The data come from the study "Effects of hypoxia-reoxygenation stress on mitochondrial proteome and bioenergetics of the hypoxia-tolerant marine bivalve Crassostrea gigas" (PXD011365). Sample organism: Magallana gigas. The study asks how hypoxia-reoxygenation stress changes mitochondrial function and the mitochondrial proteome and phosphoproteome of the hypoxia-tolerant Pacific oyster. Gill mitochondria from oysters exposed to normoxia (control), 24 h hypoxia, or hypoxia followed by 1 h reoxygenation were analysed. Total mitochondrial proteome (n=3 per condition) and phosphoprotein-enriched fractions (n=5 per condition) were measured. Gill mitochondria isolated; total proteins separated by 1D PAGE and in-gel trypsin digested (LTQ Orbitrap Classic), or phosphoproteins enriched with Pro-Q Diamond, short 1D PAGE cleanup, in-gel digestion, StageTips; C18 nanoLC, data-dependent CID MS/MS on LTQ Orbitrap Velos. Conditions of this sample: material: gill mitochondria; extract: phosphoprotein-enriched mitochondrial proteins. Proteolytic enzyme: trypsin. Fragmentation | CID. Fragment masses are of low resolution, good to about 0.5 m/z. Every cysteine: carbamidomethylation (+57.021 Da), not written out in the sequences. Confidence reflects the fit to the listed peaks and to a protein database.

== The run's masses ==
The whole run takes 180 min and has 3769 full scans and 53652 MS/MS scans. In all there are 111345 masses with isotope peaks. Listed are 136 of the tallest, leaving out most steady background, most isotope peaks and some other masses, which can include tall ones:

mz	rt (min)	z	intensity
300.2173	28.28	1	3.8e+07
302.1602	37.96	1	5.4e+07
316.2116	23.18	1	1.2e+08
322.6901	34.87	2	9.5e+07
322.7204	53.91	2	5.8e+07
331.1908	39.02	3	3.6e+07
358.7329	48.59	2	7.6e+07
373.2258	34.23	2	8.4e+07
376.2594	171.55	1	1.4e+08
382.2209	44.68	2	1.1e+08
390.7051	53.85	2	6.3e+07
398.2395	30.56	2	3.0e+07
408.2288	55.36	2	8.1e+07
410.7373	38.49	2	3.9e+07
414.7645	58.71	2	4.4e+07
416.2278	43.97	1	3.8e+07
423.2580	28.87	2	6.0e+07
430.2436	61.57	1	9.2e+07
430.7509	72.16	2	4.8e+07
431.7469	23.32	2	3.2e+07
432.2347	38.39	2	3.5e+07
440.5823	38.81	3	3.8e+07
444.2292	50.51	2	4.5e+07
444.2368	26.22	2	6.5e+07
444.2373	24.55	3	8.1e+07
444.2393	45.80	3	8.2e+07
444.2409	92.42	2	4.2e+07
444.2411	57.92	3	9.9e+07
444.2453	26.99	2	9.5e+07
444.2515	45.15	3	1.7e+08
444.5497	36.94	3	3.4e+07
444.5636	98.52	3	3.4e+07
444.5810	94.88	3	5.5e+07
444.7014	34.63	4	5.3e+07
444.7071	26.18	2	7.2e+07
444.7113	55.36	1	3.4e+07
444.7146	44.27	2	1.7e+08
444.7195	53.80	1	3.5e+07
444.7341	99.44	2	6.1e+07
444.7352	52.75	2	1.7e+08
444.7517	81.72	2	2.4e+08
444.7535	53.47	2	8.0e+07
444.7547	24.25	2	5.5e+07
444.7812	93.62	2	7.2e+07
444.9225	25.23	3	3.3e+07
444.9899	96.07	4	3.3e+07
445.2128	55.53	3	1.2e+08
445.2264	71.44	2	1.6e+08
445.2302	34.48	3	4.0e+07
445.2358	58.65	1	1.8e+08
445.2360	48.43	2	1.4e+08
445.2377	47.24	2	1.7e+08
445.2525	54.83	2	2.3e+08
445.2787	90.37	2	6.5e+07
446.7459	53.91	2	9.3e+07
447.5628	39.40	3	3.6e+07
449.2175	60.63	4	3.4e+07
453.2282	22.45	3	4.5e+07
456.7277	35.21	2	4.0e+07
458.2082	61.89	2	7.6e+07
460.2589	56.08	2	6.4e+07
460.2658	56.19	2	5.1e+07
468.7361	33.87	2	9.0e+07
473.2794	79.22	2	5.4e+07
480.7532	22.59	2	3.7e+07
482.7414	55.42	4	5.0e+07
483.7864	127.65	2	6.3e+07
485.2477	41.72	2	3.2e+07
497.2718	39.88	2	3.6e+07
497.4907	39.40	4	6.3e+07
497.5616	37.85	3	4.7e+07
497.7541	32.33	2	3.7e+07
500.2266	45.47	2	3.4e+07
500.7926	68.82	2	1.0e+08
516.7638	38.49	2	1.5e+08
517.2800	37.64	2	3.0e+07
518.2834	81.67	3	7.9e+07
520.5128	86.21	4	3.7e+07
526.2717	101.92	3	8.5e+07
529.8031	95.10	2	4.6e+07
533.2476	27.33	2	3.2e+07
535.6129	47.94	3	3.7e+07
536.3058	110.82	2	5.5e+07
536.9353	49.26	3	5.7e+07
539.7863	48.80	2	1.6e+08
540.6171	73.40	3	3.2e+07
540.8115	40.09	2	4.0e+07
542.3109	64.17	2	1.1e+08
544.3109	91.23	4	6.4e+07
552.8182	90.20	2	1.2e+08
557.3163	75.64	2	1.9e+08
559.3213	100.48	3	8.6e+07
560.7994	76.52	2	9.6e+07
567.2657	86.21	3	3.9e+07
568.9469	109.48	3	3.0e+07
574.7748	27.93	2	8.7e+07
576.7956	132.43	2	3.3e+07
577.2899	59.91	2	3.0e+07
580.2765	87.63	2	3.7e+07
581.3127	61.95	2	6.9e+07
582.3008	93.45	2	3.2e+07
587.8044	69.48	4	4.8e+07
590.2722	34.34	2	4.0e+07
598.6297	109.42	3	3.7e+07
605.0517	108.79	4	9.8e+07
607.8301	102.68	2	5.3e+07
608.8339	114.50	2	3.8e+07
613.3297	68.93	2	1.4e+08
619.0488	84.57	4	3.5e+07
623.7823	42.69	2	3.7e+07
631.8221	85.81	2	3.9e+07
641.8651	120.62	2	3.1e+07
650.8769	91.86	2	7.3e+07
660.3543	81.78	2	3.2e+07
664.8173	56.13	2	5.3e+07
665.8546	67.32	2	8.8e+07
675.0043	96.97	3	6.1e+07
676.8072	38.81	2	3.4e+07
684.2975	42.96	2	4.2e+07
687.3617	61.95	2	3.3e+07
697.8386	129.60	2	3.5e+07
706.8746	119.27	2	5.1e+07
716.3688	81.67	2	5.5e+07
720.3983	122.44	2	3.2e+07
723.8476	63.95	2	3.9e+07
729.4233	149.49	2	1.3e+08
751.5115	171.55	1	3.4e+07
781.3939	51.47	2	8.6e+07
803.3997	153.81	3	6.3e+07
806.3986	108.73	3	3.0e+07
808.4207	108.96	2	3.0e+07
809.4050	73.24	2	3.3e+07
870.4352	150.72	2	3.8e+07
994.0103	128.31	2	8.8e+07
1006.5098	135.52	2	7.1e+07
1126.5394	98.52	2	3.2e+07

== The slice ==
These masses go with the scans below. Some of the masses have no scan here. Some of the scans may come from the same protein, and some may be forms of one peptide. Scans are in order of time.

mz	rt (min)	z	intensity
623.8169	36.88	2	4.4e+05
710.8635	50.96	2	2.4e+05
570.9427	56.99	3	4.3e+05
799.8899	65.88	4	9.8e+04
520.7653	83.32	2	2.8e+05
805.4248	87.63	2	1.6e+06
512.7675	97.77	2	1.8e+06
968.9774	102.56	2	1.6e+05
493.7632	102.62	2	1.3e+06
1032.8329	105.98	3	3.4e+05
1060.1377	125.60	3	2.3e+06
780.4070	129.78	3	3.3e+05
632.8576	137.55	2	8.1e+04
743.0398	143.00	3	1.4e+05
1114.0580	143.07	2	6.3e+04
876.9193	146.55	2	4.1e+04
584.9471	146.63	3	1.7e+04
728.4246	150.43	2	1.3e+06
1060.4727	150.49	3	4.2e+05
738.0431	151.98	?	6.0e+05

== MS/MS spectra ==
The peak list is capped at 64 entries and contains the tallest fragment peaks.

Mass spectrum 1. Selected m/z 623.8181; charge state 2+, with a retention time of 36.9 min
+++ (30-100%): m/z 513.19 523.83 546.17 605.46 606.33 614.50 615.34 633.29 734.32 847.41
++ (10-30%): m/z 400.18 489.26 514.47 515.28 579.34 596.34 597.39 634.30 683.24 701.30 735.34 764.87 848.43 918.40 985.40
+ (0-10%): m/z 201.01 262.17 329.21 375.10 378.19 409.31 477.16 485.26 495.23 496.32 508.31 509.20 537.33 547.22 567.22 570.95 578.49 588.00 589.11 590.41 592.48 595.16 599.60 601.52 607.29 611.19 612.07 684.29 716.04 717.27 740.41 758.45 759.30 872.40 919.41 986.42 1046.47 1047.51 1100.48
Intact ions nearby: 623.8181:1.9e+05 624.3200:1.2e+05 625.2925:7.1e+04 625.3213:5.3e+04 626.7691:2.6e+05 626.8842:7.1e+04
Interpretation: AEQALTSGNLDK (secure, 99%)
Peak annotations: 201.01 (b2), 262.17 (y2), 329.21 (b3), 375.10 (y3), 400.18 (b4), 485.26 (a5), 489.26 (y4), 495.23 (b5-H2O), 496.32 (b5-NH3), 513.19 (b5), 523.83 (y10(2+)), 546.17 (y5), 547.22 (y5 isotope), 579.34 (y11-H2O(2+)), 596.34 (b6-H2O), 614.50 (parent-H2O(2+)), 633.29 (y6), 634.30 (y6 isotope), 683.24 (b7-H2O), 701.30 (b7), 717.27 (y7-NH3), 734.32 (y7), 735.34 (y7 isotope), 740.41 (b8-H2O), 758.45 (b8), 847.41 (y8), 848.43 (y8 isotope), 872.40 (b9), 918.40 (y9), 919.41 (y9 isotope), 985.40 (b10), 986.42 (b10 isotope), 1046.47 (y10), 1047.51 (y10 isotope), 1100.48 (b11)

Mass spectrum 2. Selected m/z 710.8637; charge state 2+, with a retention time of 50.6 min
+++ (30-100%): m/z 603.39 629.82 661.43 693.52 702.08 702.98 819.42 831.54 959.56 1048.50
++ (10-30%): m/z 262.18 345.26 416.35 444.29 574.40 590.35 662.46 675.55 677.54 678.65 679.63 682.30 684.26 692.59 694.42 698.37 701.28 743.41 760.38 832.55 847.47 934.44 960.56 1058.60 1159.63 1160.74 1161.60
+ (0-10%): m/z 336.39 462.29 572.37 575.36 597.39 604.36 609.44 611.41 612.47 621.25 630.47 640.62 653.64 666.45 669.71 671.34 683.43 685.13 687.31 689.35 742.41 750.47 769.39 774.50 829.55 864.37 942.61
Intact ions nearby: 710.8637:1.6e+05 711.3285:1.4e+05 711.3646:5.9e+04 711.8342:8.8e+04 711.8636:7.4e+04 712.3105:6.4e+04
Interpretation: NM(ox)TVQGISGTGALR (secure, 99%)
Peak annotations: 262.18 (b2), 345.26 (b3-H2O), 416.35 (y4), 444.29 (b4-H2O), 462.29 (b4), 572.37 (b5-H2O), 574.40 (y6), 575.36 (y6 isotope), 590.35 (b5), 661.43 (y7), 662.46 (y7 isotope), 702.08 (parent-H2O(2+)), 742.41 (b7-H2O), 743.41 (b7-NH3), 760.38 (b7), 774.50 (y8), 829.55 (b8-H2O), 831.54 (y9), 832.55 (y9 isotope), 847.47 (b8), 942.61 (y10-NH3), 959.56 (y10), 960.56 (y10 isotope), 1058.60 (y11), 1159.63 (y12), 1160.74 (y12 isotope)

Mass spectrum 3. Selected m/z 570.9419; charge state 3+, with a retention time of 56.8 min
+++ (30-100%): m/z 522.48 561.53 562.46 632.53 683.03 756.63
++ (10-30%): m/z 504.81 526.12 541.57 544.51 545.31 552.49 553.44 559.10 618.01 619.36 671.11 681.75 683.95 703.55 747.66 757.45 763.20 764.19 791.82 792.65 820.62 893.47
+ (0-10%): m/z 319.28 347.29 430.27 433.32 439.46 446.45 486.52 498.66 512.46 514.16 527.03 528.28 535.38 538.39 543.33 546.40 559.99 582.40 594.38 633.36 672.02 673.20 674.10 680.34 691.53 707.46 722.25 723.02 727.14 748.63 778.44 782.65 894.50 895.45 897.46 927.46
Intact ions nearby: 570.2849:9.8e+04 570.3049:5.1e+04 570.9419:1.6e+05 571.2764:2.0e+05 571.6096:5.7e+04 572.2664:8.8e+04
Interpretation: AGAFTIVCGSKEEADR (secure, 99%)
Peak annotations: 347.29 (b4), 439.46 (b9(2+)), 446.45 (y8(2+)), 561.53 (b6), 619.36 (y5), 632.53 (y11(2+)), 683.03 (y12(2+)), 747.66 (y6 or y13-H2O(2+)), 756.63 (y13(2+)), 820.62 (b8 or y15(2+))

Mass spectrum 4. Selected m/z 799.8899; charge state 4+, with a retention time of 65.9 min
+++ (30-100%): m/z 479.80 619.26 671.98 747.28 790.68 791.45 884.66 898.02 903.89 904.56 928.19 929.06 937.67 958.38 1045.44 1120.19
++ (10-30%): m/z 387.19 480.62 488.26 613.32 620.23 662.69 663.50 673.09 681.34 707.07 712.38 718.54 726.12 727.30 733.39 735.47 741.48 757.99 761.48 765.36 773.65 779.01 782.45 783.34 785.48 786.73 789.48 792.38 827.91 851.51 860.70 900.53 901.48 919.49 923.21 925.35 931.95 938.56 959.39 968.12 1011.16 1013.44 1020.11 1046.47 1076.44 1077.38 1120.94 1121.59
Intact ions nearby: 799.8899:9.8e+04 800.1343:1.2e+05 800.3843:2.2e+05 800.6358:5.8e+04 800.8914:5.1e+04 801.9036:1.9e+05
Interpretation: NKIPVHSDSGSTTQSDLSPSLSPQNMTPDR (probable, 90%)
Peak annotations: 387.19 (y3), 479.80 (y8(2+)), 488.26 (y4), 619.26 (y5), 620.23 (y5 isotope), 671.98 (y12(2+)), 733.39 (y6), 747.28 (b22(3+)), 761.48 (b15-H2O(2+)), 827.91 (b16(2+)), 884.66 (b17(2+)), 903.89 (b26(3+)), 928.19 (b18(2+)), 958.38 (y8), 959.39 (y8 isotope), 1020.11 (b20(2+)), 1045.44 (y9), 1046.47 (y9 isotope), 1076.44 (b21(2+)), 1120.19 (b22(2+))

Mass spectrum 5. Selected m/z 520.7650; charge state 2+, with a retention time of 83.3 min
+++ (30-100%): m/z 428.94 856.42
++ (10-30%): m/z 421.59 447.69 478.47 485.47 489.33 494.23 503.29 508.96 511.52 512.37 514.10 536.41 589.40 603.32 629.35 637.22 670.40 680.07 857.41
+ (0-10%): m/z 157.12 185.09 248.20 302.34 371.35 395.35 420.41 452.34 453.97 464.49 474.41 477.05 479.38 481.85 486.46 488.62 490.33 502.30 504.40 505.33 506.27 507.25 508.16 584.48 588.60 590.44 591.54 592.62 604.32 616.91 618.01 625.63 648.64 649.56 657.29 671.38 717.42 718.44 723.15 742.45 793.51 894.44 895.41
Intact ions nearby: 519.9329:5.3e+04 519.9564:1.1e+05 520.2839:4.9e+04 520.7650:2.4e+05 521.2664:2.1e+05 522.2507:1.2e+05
Interpretation: ALWM(ox)QFTK (secure, 98%)
Peak annotations: 157.12 (a2), 185.09 (b2), 248.20 (y2), 371.35 (b3), 395.35 (y3), 428.94 (y6(2+)), 485.47 (y7(2+)), 506.27 (y4-NH3), 629.35 (b5-NH3), 670.40 (y5), 671.38 (y5 isotope), 793.51 (b6), 856.42 (y6), 857.41 (y6 isotope), 894.44 (b7), 895.41 (b7 isotope)

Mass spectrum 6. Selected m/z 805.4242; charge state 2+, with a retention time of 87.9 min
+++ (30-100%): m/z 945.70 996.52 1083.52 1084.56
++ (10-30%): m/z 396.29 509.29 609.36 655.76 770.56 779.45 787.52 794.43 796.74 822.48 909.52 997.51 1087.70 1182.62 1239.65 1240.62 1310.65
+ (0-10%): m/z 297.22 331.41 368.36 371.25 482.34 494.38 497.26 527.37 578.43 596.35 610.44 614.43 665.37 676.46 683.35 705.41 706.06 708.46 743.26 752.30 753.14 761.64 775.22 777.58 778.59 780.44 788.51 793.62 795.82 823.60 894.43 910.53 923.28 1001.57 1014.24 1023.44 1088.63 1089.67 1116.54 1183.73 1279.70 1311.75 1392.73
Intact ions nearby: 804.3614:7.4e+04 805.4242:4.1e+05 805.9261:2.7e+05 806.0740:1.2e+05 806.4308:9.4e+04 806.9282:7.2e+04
Interpretation: ISVAGVSSSNVDYLAK (secure, 99%)
Peak annotations: 371.25 (b4), 494.38 (y4), 509.29 (b6-H2O), 527.37 (b6), 596.35 (b7-H2O), 609.36 (y5), 610.44 (y5 isotope), 614.43 (b7), 655.76 (y13(2+)), 683.35 (b8-H2O), 705.41 (y14(2+)), 708.46 (y6), 770.56 (b9-H2O), 796.74 (parent-H2O(2+)), 822.48 (y7), 823.60 (y7 isotope), 909.52 (y8), 910.53 (y8 isotope), 996.52 (y9), 997.51 (y9 isotope), 1001.57 (b11), 1083.52 (y10), 1084.56 (y10 isotope), 1116.54 (b12), 1182.62 (y11), 1183.73 (y11 isotope), 1239.65 (y12), 1240.62 (y12 isotope), 1279.70 (b13), 1310.65 (y13), 1311.75 (y13 isotope)

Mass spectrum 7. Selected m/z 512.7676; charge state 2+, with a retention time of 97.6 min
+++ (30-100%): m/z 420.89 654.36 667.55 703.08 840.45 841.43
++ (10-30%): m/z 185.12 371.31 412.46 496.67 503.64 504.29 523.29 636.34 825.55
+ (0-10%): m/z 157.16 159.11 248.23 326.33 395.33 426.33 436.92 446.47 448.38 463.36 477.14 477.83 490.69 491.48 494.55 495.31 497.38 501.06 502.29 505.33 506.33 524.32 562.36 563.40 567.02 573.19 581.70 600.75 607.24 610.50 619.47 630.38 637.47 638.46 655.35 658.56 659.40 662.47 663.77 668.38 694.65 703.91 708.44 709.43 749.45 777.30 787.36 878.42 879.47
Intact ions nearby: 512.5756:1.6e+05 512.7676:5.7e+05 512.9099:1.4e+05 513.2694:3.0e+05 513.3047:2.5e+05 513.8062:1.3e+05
Compared with scan 5, this peptide measures about 15.99 Da lighter. Recurring here: that scan's b2, b3, y2 and y3. Shifted by that mass, divided by the ion's charge: that scan's b7 to 878.42, y5 to 654.36, y6 to 840.45, y6(2+) to 420.89.
Interpretation: ALWMQFTK (secure, 99%)
Peak annotations: 157.16 (a2), 159.11 (imm(W)), 185.12 (b2), 248.23 (y2), 371.31 (b3), 395.33 (y3), 420.89 (y6(2+)), 502.29 (b4), 503.64 (parent-H2O(2+)), 523.29 (y4), 524.32 (y4 isotope), 630.38 (b5), 636.34 (y5-H2O), 637.47 (y5-H2O isotope), 654.36 (y5), 655.35 (y5 isotope), 749.45 (a6), 840.45 (y6), 841.43 (y6 isotope), 878.42 (b7), 879.47 (b7 isotope)

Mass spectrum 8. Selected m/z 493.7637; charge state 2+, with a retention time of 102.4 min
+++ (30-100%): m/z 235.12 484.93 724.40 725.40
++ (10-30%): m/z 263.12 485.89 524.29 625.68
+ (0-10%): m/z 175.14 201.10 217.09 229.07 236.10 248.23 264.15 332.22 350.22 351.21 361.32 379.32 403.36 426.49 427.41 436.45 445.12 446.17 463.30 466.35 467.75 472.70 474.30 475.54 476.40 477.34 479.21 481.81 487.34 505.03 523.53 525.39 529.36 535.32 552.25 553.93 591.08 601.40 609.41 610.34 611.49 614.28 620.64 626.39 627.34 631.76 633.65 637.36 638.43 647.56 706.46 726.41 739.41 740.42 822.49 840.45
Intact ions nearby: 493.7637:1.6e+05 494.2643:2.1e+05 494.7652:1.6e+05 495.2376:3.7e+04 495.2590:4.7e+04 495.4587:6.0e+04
Interpretation: DFSIYLTK (secure, 99%)
Peak annotations: 235.12 (a2), 248.23 (y2), 263.12 (b2), 350.22 (b3), 351.21 (b3 isotope), 361.32 (y3), 436.45 (y7(2+)), 445.12 (b4-H2O), 446.17 (b4-H2O isotope), 463.30 (b4), 484.93 (parent-H2O(2+)), 524.29 (y4), 525.39 (y4 isotope), 626.39 (b5), 627.34 (b5 isotope), 637.36 (y5), 638.43 (y5 isotope), 706.46 (y6-H2O), 724.40 (y6), 725.40 (y6 isotope)

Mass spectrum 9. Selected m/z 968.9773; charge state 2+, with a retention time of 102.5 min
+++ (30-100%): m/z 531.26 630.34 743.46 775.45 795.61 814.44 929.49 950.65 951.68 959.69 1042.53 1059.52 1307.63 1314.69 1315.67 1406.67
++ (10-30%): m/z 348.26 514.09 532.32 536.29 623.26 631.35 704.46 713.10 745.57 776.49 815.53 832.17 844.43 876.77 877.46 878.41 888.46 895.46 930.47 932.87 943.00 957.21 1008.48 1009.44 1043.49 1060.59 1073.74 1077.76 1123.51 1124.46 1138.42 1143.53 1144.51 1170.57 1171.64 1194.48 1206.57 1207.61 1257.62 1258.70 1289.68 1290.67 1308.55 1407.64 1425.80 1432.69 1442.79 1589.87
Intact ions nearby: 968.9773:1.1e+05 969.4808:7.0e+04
Interpretation: SPYFQGSQLDAIVNQNR (secure, 99%)
Peak annotations: 348.26 (b3), 531.26 (y4), 532.32 (y4 isotope), 623.26 (b5), 630.34 (y5), 631.35 (y5 isotope), 743.46 (y6), 795.61 (y14(2+)), 814.44 (y7), 815.53 (y7 isotope), 895.46 (b8), 929.49 (y8), 930.47 (y8 isotope), 959.69 (parent-H2O(2+)), 1008.48 (b9), 1042.53 (y9), 1043.49 (y9 isotope), 1123.51 (b10), 1124.46 (b10 isotope), 1170.57 (y10), 1171.64 (y10 isotope), 1194.48 (b11), 1257.62 (y11), 1258.70 (y11 isotope), 1289.68 (b12-H2O), 1290.67 (b12-H2O isotope), 1307.63 (b12), 1308.55 (b12 isotope), 1314.69 (y12), 1315.67 (y12 isotope), 1406.67 (b13), 1407.64 (b13 isotope), 1442.79 (y13), 1589.87 (y14)

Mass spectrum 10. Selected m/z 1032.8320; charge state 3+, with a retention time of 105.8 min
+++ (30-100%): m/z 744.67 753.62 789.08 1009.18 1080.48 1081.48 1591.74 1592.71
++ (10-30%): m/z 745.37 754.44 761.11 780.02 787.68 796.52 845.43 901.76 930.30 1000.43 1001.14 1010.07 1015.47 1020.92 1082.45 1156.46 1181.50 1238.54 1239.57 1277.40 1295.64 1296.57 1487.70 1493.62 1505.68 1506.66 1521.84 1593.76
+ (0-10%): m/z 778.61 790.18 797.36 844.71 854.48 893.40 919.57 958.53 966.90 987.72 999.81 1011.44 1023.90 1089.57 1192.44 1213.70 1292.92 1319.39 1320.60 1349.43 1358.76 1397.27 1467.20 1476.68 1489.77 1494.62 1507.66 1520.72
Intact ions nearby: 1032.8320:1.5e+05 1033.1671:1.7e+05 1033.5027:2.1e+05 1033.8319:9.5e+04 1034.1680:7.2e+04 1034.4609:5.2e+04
Interpretation: AEQALTSGNLDKEYAPIGGTPEFCLESAK (probable, 90%)
Peak annotations: 753.62 (y14(2+)), 761.11 (b14(2+)), 789.08 (y15(2+)), 796.52 (b15(2+)), 854.48 (y7), 901.76 (b17(2+)), 958.53 (b19(2+)), 1009.18 (b20(2+)), 1080.48 (y9), 1081.48 (y9 isotope), 1181.50 (y10), 1238.54 (y11), 1292.92 (y24(2+)), 1295.64 (y12), 1296.57 (y12 isotope), 1349.43 (y25(2+)), 1487.70 (y14-H2O), 1505.68 (y14), 1506.66 (y14 isotope), 1520.72 (b14), 1521.84 (b14 isotope), 1591.74 (b15), 1592.71 (b15 isotope)

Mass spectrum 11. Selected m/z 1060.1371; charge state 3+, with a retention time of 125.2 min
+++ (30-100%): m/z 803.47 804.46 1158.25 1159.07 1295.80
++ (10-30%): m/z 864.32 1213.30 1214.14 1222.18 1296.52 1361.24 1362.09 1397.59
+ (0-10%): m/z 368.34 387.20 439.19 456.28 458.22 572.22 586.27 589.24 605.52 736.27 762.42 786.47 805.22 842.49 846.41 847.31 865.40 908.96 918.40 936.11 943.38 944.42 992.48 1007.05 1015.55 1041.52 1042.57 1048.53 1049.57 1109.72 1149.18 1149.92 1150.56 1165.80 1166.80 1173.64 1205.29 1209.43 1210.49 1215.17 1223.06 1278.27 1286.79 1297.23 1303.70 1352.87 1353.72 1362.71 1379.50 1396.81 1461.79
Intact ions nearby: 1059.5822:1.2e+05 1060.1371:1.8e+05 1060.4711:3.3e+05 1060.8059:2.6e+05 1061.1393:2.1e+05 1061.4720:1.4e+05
Interpretation: CPEAMFQPSFLGMESSGIHETSYNSIMK (probable, 90%)
Peak annotations: 387.20 (b3), 458.22 (b4), 589.24 (b5), 736.27 (b6), 842.49 (y7), 846.41 (b7-H2O), 847.31 (b7-NH3), 864.32 (b7), 865.40 (b7 isotope), 936.11 (y17(2+)), 992.48 (y18(2+)), 1007.05 (y27(3+)), 1048.53 (b9), 1158.25 (y21(2+)), 1209.43 (y10), 1210.49 (y10 isotope), 1213.30 (y22-H2O(2+)), 1222.18 (y22(2+)), 1295.80 (y23(2+)), 1361.24 (y24(2+)), 1362.71 (y12-NH3), 1379.50 (y12), 1396.81 (y25(2+))

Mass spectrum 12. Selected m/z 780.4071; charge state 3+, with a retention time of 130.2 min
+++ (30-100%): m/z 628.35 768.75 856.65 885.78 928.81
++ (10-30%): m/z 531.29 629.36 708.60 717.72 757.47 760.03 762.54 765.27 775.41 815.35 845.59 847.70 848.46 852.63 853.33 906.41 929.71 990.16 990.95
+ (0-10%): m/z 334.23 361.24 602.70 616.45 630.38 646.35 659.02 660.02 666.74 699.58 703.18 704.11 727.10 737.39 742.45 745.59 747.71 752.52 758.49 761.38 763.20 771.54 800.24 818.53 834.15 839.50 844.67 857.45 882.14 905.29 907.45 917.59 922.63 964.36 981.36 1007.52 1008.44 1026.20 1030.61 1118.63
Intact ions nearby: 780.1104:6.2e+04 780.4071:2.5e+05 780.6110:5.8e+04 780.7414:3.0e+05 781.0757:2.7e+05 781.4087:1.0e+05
Interpretation: KDLYANIVLSGGTTMFPGIADR (probable, 90%)
Peak annotations: 361.24 (y3), 531.29 (y5), 616.45 (b12(2+)), 628.35 (y6), 629.36 (y6 isotope), 708.60 (b14-H2O(2+)), 717.72 (b14(2+)), 757.47 (y7-H2O), 758.49 (y7-H2O isotope), 761.38 (y15(2+)), 775.41 (y7), 818.53 (b7), 856.65 (b16(2+)), 906.41 (y8), 907.45 (y8 isotope), 917.59 (b8), 990.16 (b19(2+)), 1007.52 (y9), 1008.44 (y9 isotope), 1030.61 (b9)

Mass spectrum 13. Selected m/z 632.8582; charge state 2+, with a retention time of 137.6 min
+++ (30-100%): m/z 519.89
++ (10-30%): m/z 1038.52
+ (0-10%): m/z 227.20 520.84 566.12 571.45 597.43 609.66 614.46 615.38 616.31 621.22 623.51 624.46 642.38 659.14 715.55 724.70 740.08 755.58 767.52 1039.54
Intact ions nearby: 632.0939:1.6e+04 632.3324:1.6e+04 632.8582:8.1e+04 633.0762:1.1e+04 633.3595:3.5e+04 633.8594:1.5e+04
Interpretation: LIPWLAFGGYK (probable, 90%)
Peak annotations: 519.89 (y9(2+)), 623.51 (b5), 1038.52 (y9), 1039.54 (y9 isotope)

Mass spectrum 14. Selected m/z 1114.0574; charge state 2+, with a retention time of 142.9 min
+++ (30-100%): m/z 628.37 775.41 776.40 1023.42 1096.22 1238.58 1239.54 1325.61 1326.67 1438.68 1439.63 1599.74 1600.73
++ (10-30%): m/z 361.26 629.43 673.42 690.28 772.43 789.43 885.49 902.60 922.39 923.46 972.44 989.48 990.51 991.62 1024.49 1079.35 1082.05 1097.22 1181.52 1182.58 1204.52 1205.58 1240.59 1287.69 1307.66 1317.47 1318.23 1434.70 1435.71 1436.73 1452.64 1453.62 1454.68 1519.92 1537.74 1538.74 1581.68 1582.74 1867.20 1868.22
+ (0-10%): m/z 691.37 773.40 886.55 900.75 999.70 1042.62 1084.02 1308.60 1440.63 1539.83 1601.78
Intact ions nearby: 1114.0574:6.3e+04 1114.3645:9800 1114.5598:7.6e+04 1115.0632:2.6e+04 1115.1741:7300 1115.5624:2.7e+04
Compared with scan 12, the neutral mass is about 112.10 Da lighter. The peaks in common include scan 12's y3, y6 and y7.
Interpretation: DLYANIVLSGGTTM(ox)FPGIADR (secure, 99%)
Peak annotations: 361.26 (y3), 628.37 (y6), 629.43 (y6 isotope), 673.42 (b6-NH3), 690.28 (b6), 691.37 (b6 isotope), 772.43 (b7-NH3), 773.40 (b7-NH3 isotope), 775.41 (y7), 776.40 (y7 isotope), 789.43 (b7), 885.49 (b8-NH3), 886.55 (b8-NH3 isotope), 902.60 (b8), 922.39 (y8), 923.46 (y8 isotope), 972.44 (b9-NH3), 989.48 (b9), 990.51 (b9 isotope), 1023.42 (y9), 1024.49 (y9 isotope), 1181.52 (y11), 1182.58 (y11 isotope), 1204.52 (b12), 1205.58 (b12 isotope), 1238.58 (y12), 1239.54 (y12 isotope), 1287.69 (b13-H2O), 1307.66 (y13-H2O), 1325.61 (y13), 1326.67 (y13 isotope), 1434.70 (b14-H2O), 1435.71 (b14-H2O isotope), 1438.68 (y14), 1439.63 (y14 isotope), 1452.64 (b14), 1453.62 (b14 isotope), 1537.74 (y15), 1538.74 (y15 isotope), 1581.68 (b15-H2O), 1582.74 (b15-NH3), 1599.74 (b15), 1600.73 (b15 isotope)

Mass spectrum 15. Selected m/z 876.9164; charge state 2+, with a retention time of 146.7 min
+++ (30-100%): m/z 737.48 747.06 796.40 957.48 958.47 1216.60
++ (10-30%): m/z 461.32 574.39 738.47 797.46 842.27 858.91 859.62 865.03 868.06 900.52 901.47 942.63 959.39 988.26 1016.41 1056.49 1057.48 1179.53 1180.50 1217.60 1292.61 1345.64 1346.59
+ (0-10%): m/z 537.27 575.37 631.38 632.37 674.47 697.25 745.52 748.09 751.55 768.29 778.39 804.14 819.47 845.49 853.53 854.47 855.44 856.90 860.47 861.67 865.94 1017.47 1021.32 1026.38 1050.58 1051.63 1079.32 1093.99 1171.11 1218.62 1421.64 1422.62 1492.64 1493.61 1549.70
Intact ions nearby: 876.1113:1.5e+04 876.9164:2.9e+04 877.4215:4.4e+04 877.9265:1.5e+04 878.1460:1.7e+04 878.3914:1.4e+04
Interpretation: FLFECVGYYLEQGK (secure, 99%)
Peak annotations: 461.32 (y4), 537.27 (b4), 574.39 (y5), 575.37 (y5 isotope), 697.25 (b5), 737.48 (y6), 738.47 (y6 isotope), 747.06 (y12(2+)), 778.39 (b6-H2O), 796.40 (b6), 797.46 (b6 isotope), 853.53 (b7), 854.47 (b7 isotope), 868.06 (parent-H2O(2+)), 900.52 (y7), 901.47 (y7 isotope), 957.48 (y8), 958.47 (y8 isotope), 1016.41 (b8), 1017.47 (b8 isotope), 1056.49 (y9), 1057.48 (y9 isotope), 1179.53 (b9), 1180.50 (b9 isotope), 1216.60 (y10), 1217.60 (y10 isotope), 1292.61 (b10), 1345.64 (y11), 1346.59 (y11 isotope), 1421.64 (b11), 1422.62 (b11 isotope), 1492.64 (y12), 1493.61 (y12 isotope), 1549.70 (b12)

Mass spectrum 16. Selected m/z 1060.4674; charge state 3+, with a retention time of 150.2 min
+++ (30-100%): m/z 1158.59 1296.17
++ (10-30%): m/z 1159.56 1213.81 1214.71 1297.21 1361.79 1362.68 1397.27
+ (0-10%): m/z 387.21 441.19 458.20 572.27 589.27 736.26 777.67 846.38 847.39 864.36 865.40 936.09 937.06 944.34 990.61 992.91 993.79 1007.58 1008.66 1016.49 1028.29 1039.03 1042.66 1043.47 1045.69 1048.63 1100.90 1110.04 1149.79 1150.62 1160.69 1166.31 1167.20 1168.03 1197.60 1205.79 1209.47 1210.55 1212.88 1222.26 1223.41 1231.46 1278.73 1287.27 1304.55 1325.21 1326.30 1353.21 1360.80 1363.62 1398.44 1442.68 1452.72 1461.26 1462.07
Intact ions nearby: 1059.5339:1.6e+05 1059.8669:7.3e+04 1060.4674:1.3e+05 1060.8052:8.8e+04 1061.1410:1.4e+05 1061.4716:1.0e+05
Relative to scan 11, this peptide measures about 0.99 Da heavier. The peaks in common include scan 11's b5, b6, b7, b9, y18(2+), y21(2+), y23(2+) and y25(2+).
Interpretation: CPEAMFQPSFLGMESSGIHETSYN(deam)SIMK (favoured, 75%); alternatively something unlisted (outside chance, 25%)
Peak annotations: 387.21 (b3), 458.20 (b4), 589.27 (b5), 736.26 (b6), 846.38 (b7-H2O), 847.39 (b7-NH3), 864.36 (b7), 992.91 (y18(2+)), 1048.63 (b9), 1158.59 (y21(2+)), 1213.81 (y22-H2O(2+)), 1296.17 (y23(2+)), 1361.79 (y24(2+)), 1397.27 (y25(2+))

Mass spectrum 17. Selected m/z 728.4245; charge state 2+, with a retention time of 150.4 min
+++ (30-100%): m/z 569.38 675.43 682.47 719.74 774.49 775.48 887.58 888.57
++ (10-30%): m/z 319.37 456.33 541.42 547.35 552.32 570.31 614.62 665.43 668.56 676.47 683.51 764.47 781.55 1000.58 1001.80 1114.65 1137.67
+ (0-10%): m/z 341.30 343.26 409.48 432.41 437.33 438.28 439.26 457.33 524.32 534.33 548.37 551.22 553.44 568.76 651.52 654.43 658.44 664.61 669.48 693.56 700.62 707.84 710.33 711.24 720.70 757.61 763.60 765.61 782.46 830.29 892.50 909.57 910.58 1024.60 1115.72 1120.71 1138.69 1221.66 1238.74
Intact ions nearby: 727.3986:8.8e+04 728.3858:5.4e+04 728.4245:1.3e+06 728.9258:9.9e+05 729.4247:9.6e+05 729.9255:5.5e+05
Interpretation: LDINLLVQDLTAK (secure, 99%)
Peak annotations: 319.37 (y3), 432.41 (y4), 439.26 (b4-NH3), 456.33 (b4), 457.33 (b4 isotope), 541.42 (a5), 547.35 (y5), 548.37 (y5 isotope), 552.32 (b5-NH3), 553.44 (b5-NH3 isotope), 569.38 (b5), 570.31 (b5 isotope), 614.62 (y11(2+)), 654.43 (a6), 658.44 (y6-NH3), 665.43 (b6-NH3), 675.43 (y6), 676.47 (y6 isotope), 682.47 (b6), 683.51 (b6 isotope), 719.74 (parent-H2O(2+)), 763.60 (b7-H2O), 764.47 (b7-NH3), 765.61 (b7-NH3 isotope), 774.49 (y7), 775.48 (y7 isotope), 781.55 (b7), 782.46 (b7 isotope), 887.58 (y8), 888.57 (y8 isotope), 892.50 (b8-NH3), 909.57 (b8), 1000.58 (y9), 1024.60 (b9), 1114.65 (y10), 1115.72 (y10 isotope), 1120.71 (b10-NH3), 1137.67 (b10), 1138.69 (b10 isotope), 1221.66 (b11-NH3), 1238.74 (b11)

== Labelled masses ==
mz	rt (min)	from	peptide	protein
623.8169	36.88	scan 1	AEQALTSGNLDK	Aspartate aminotransferase (A0A8W8JXT7)
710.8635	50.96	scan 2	NM(ox)TVQGISGTGALR	Aspartate aminotransferase (A0A8W8JXT7)
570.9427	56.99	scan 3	AGAFTIVCGSKEEADR	Aspartate aminotransferase (A0A8W8JXT7)
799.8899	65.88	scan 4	NKIPVHSDSGSTTQSDLSPSLSPQNMTPDR	inositol-polyphosphate 5-phosphatase (K1RGE0)
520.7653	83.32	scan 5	ALWM(ox)QFTK	DUF1772 domain-containing protein (A0A8W8HSE0)
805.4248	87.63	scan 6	ISVAGVSSSNVDYLAK	Aspartate aminotransferase (A0A8W8JXT7)
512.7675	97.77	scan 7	ALWMQFTK	DUF1772 domain-containing protein (A0A8W8HSE0)
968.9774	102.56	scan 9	SPYFQGSQLDAIVNQNR	Neural-cadherin (A0A8W8KI15)
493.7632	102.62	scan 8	DFSIYLTK	Aspartate aminotransferase (A0A8W8JXT7)
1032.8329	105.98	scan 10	AEQALTSGNLDKEYAPIGGTPEFCLESAK	a variant or close relative of Aspartate aminotransferase (A0A8W8JXT7)
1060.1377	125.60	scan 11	CPEAMFQPSFLGMESSGIHETSYNSIMK	Actin (O17320)
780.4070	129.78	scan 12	KDLYANIVLSGGTTMFPGIADR	Actin (O17320)
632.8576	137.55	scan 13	LIPWLAFGGYK	Deleted in malignant brain tumors 1 protein (A0A8W8NNA0)
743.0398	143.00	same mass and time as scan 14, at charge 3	DLYANIVLSGGTTM(ox)FPGIADR	Actin (O17320)
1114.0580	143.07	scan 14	DLYANIVLSGGTTM(ox)FPGIADR	Actin (O17320)
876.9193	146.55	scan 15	FLFECVGYYLEQGK	Deleted in malignant brain tumors 1 protein (A0A8W8NNA0)
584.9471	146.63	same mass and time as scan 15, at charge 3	FLFECVGYYLEQGK	Deleted in malignant brain tumors 1 protein (A0A8W8NNA0)
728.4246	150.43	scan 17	LDINLLVQDLTAK	inositol-polyphosphate 5-phosphatase (K1RGE0)
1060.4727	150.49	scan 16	CPEAMFQPSFLGMESSGIHETSYN(deam)SIMK (uncertain)	Actin (O17320), if the peptide is right
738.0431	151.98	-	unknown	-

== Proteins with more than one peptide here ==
- Scans 1, 2, 3, 6, 8 and 10: 6 peptides of Aspartate aminotransferase (A0A8W8JXT7, Magallana gigas) or of its close relatives.
- Scans 4 and 17: 2 peptides of inositol-polyphosphate 5-phosphatase (CGI_10028824, K1RGE0, Magallana gigas). These scans cover residues 211-223 and 498-527 of its 680 residues.
- Scans 11, 12 and 14: 3 peptides of Actin (O17320, Magallana gigas). These scans cover residues 258-285 and 292-313 of its 376 residues. Scan 16 may belong here too.
- Scans 13 and 15: 2 peptides of Deleted in malignant brain tumors 1 protein (A0A8W8NNA0, Magallana gigas). These scans cover residues 779-789 and 3486-3499 of its 3535 residues.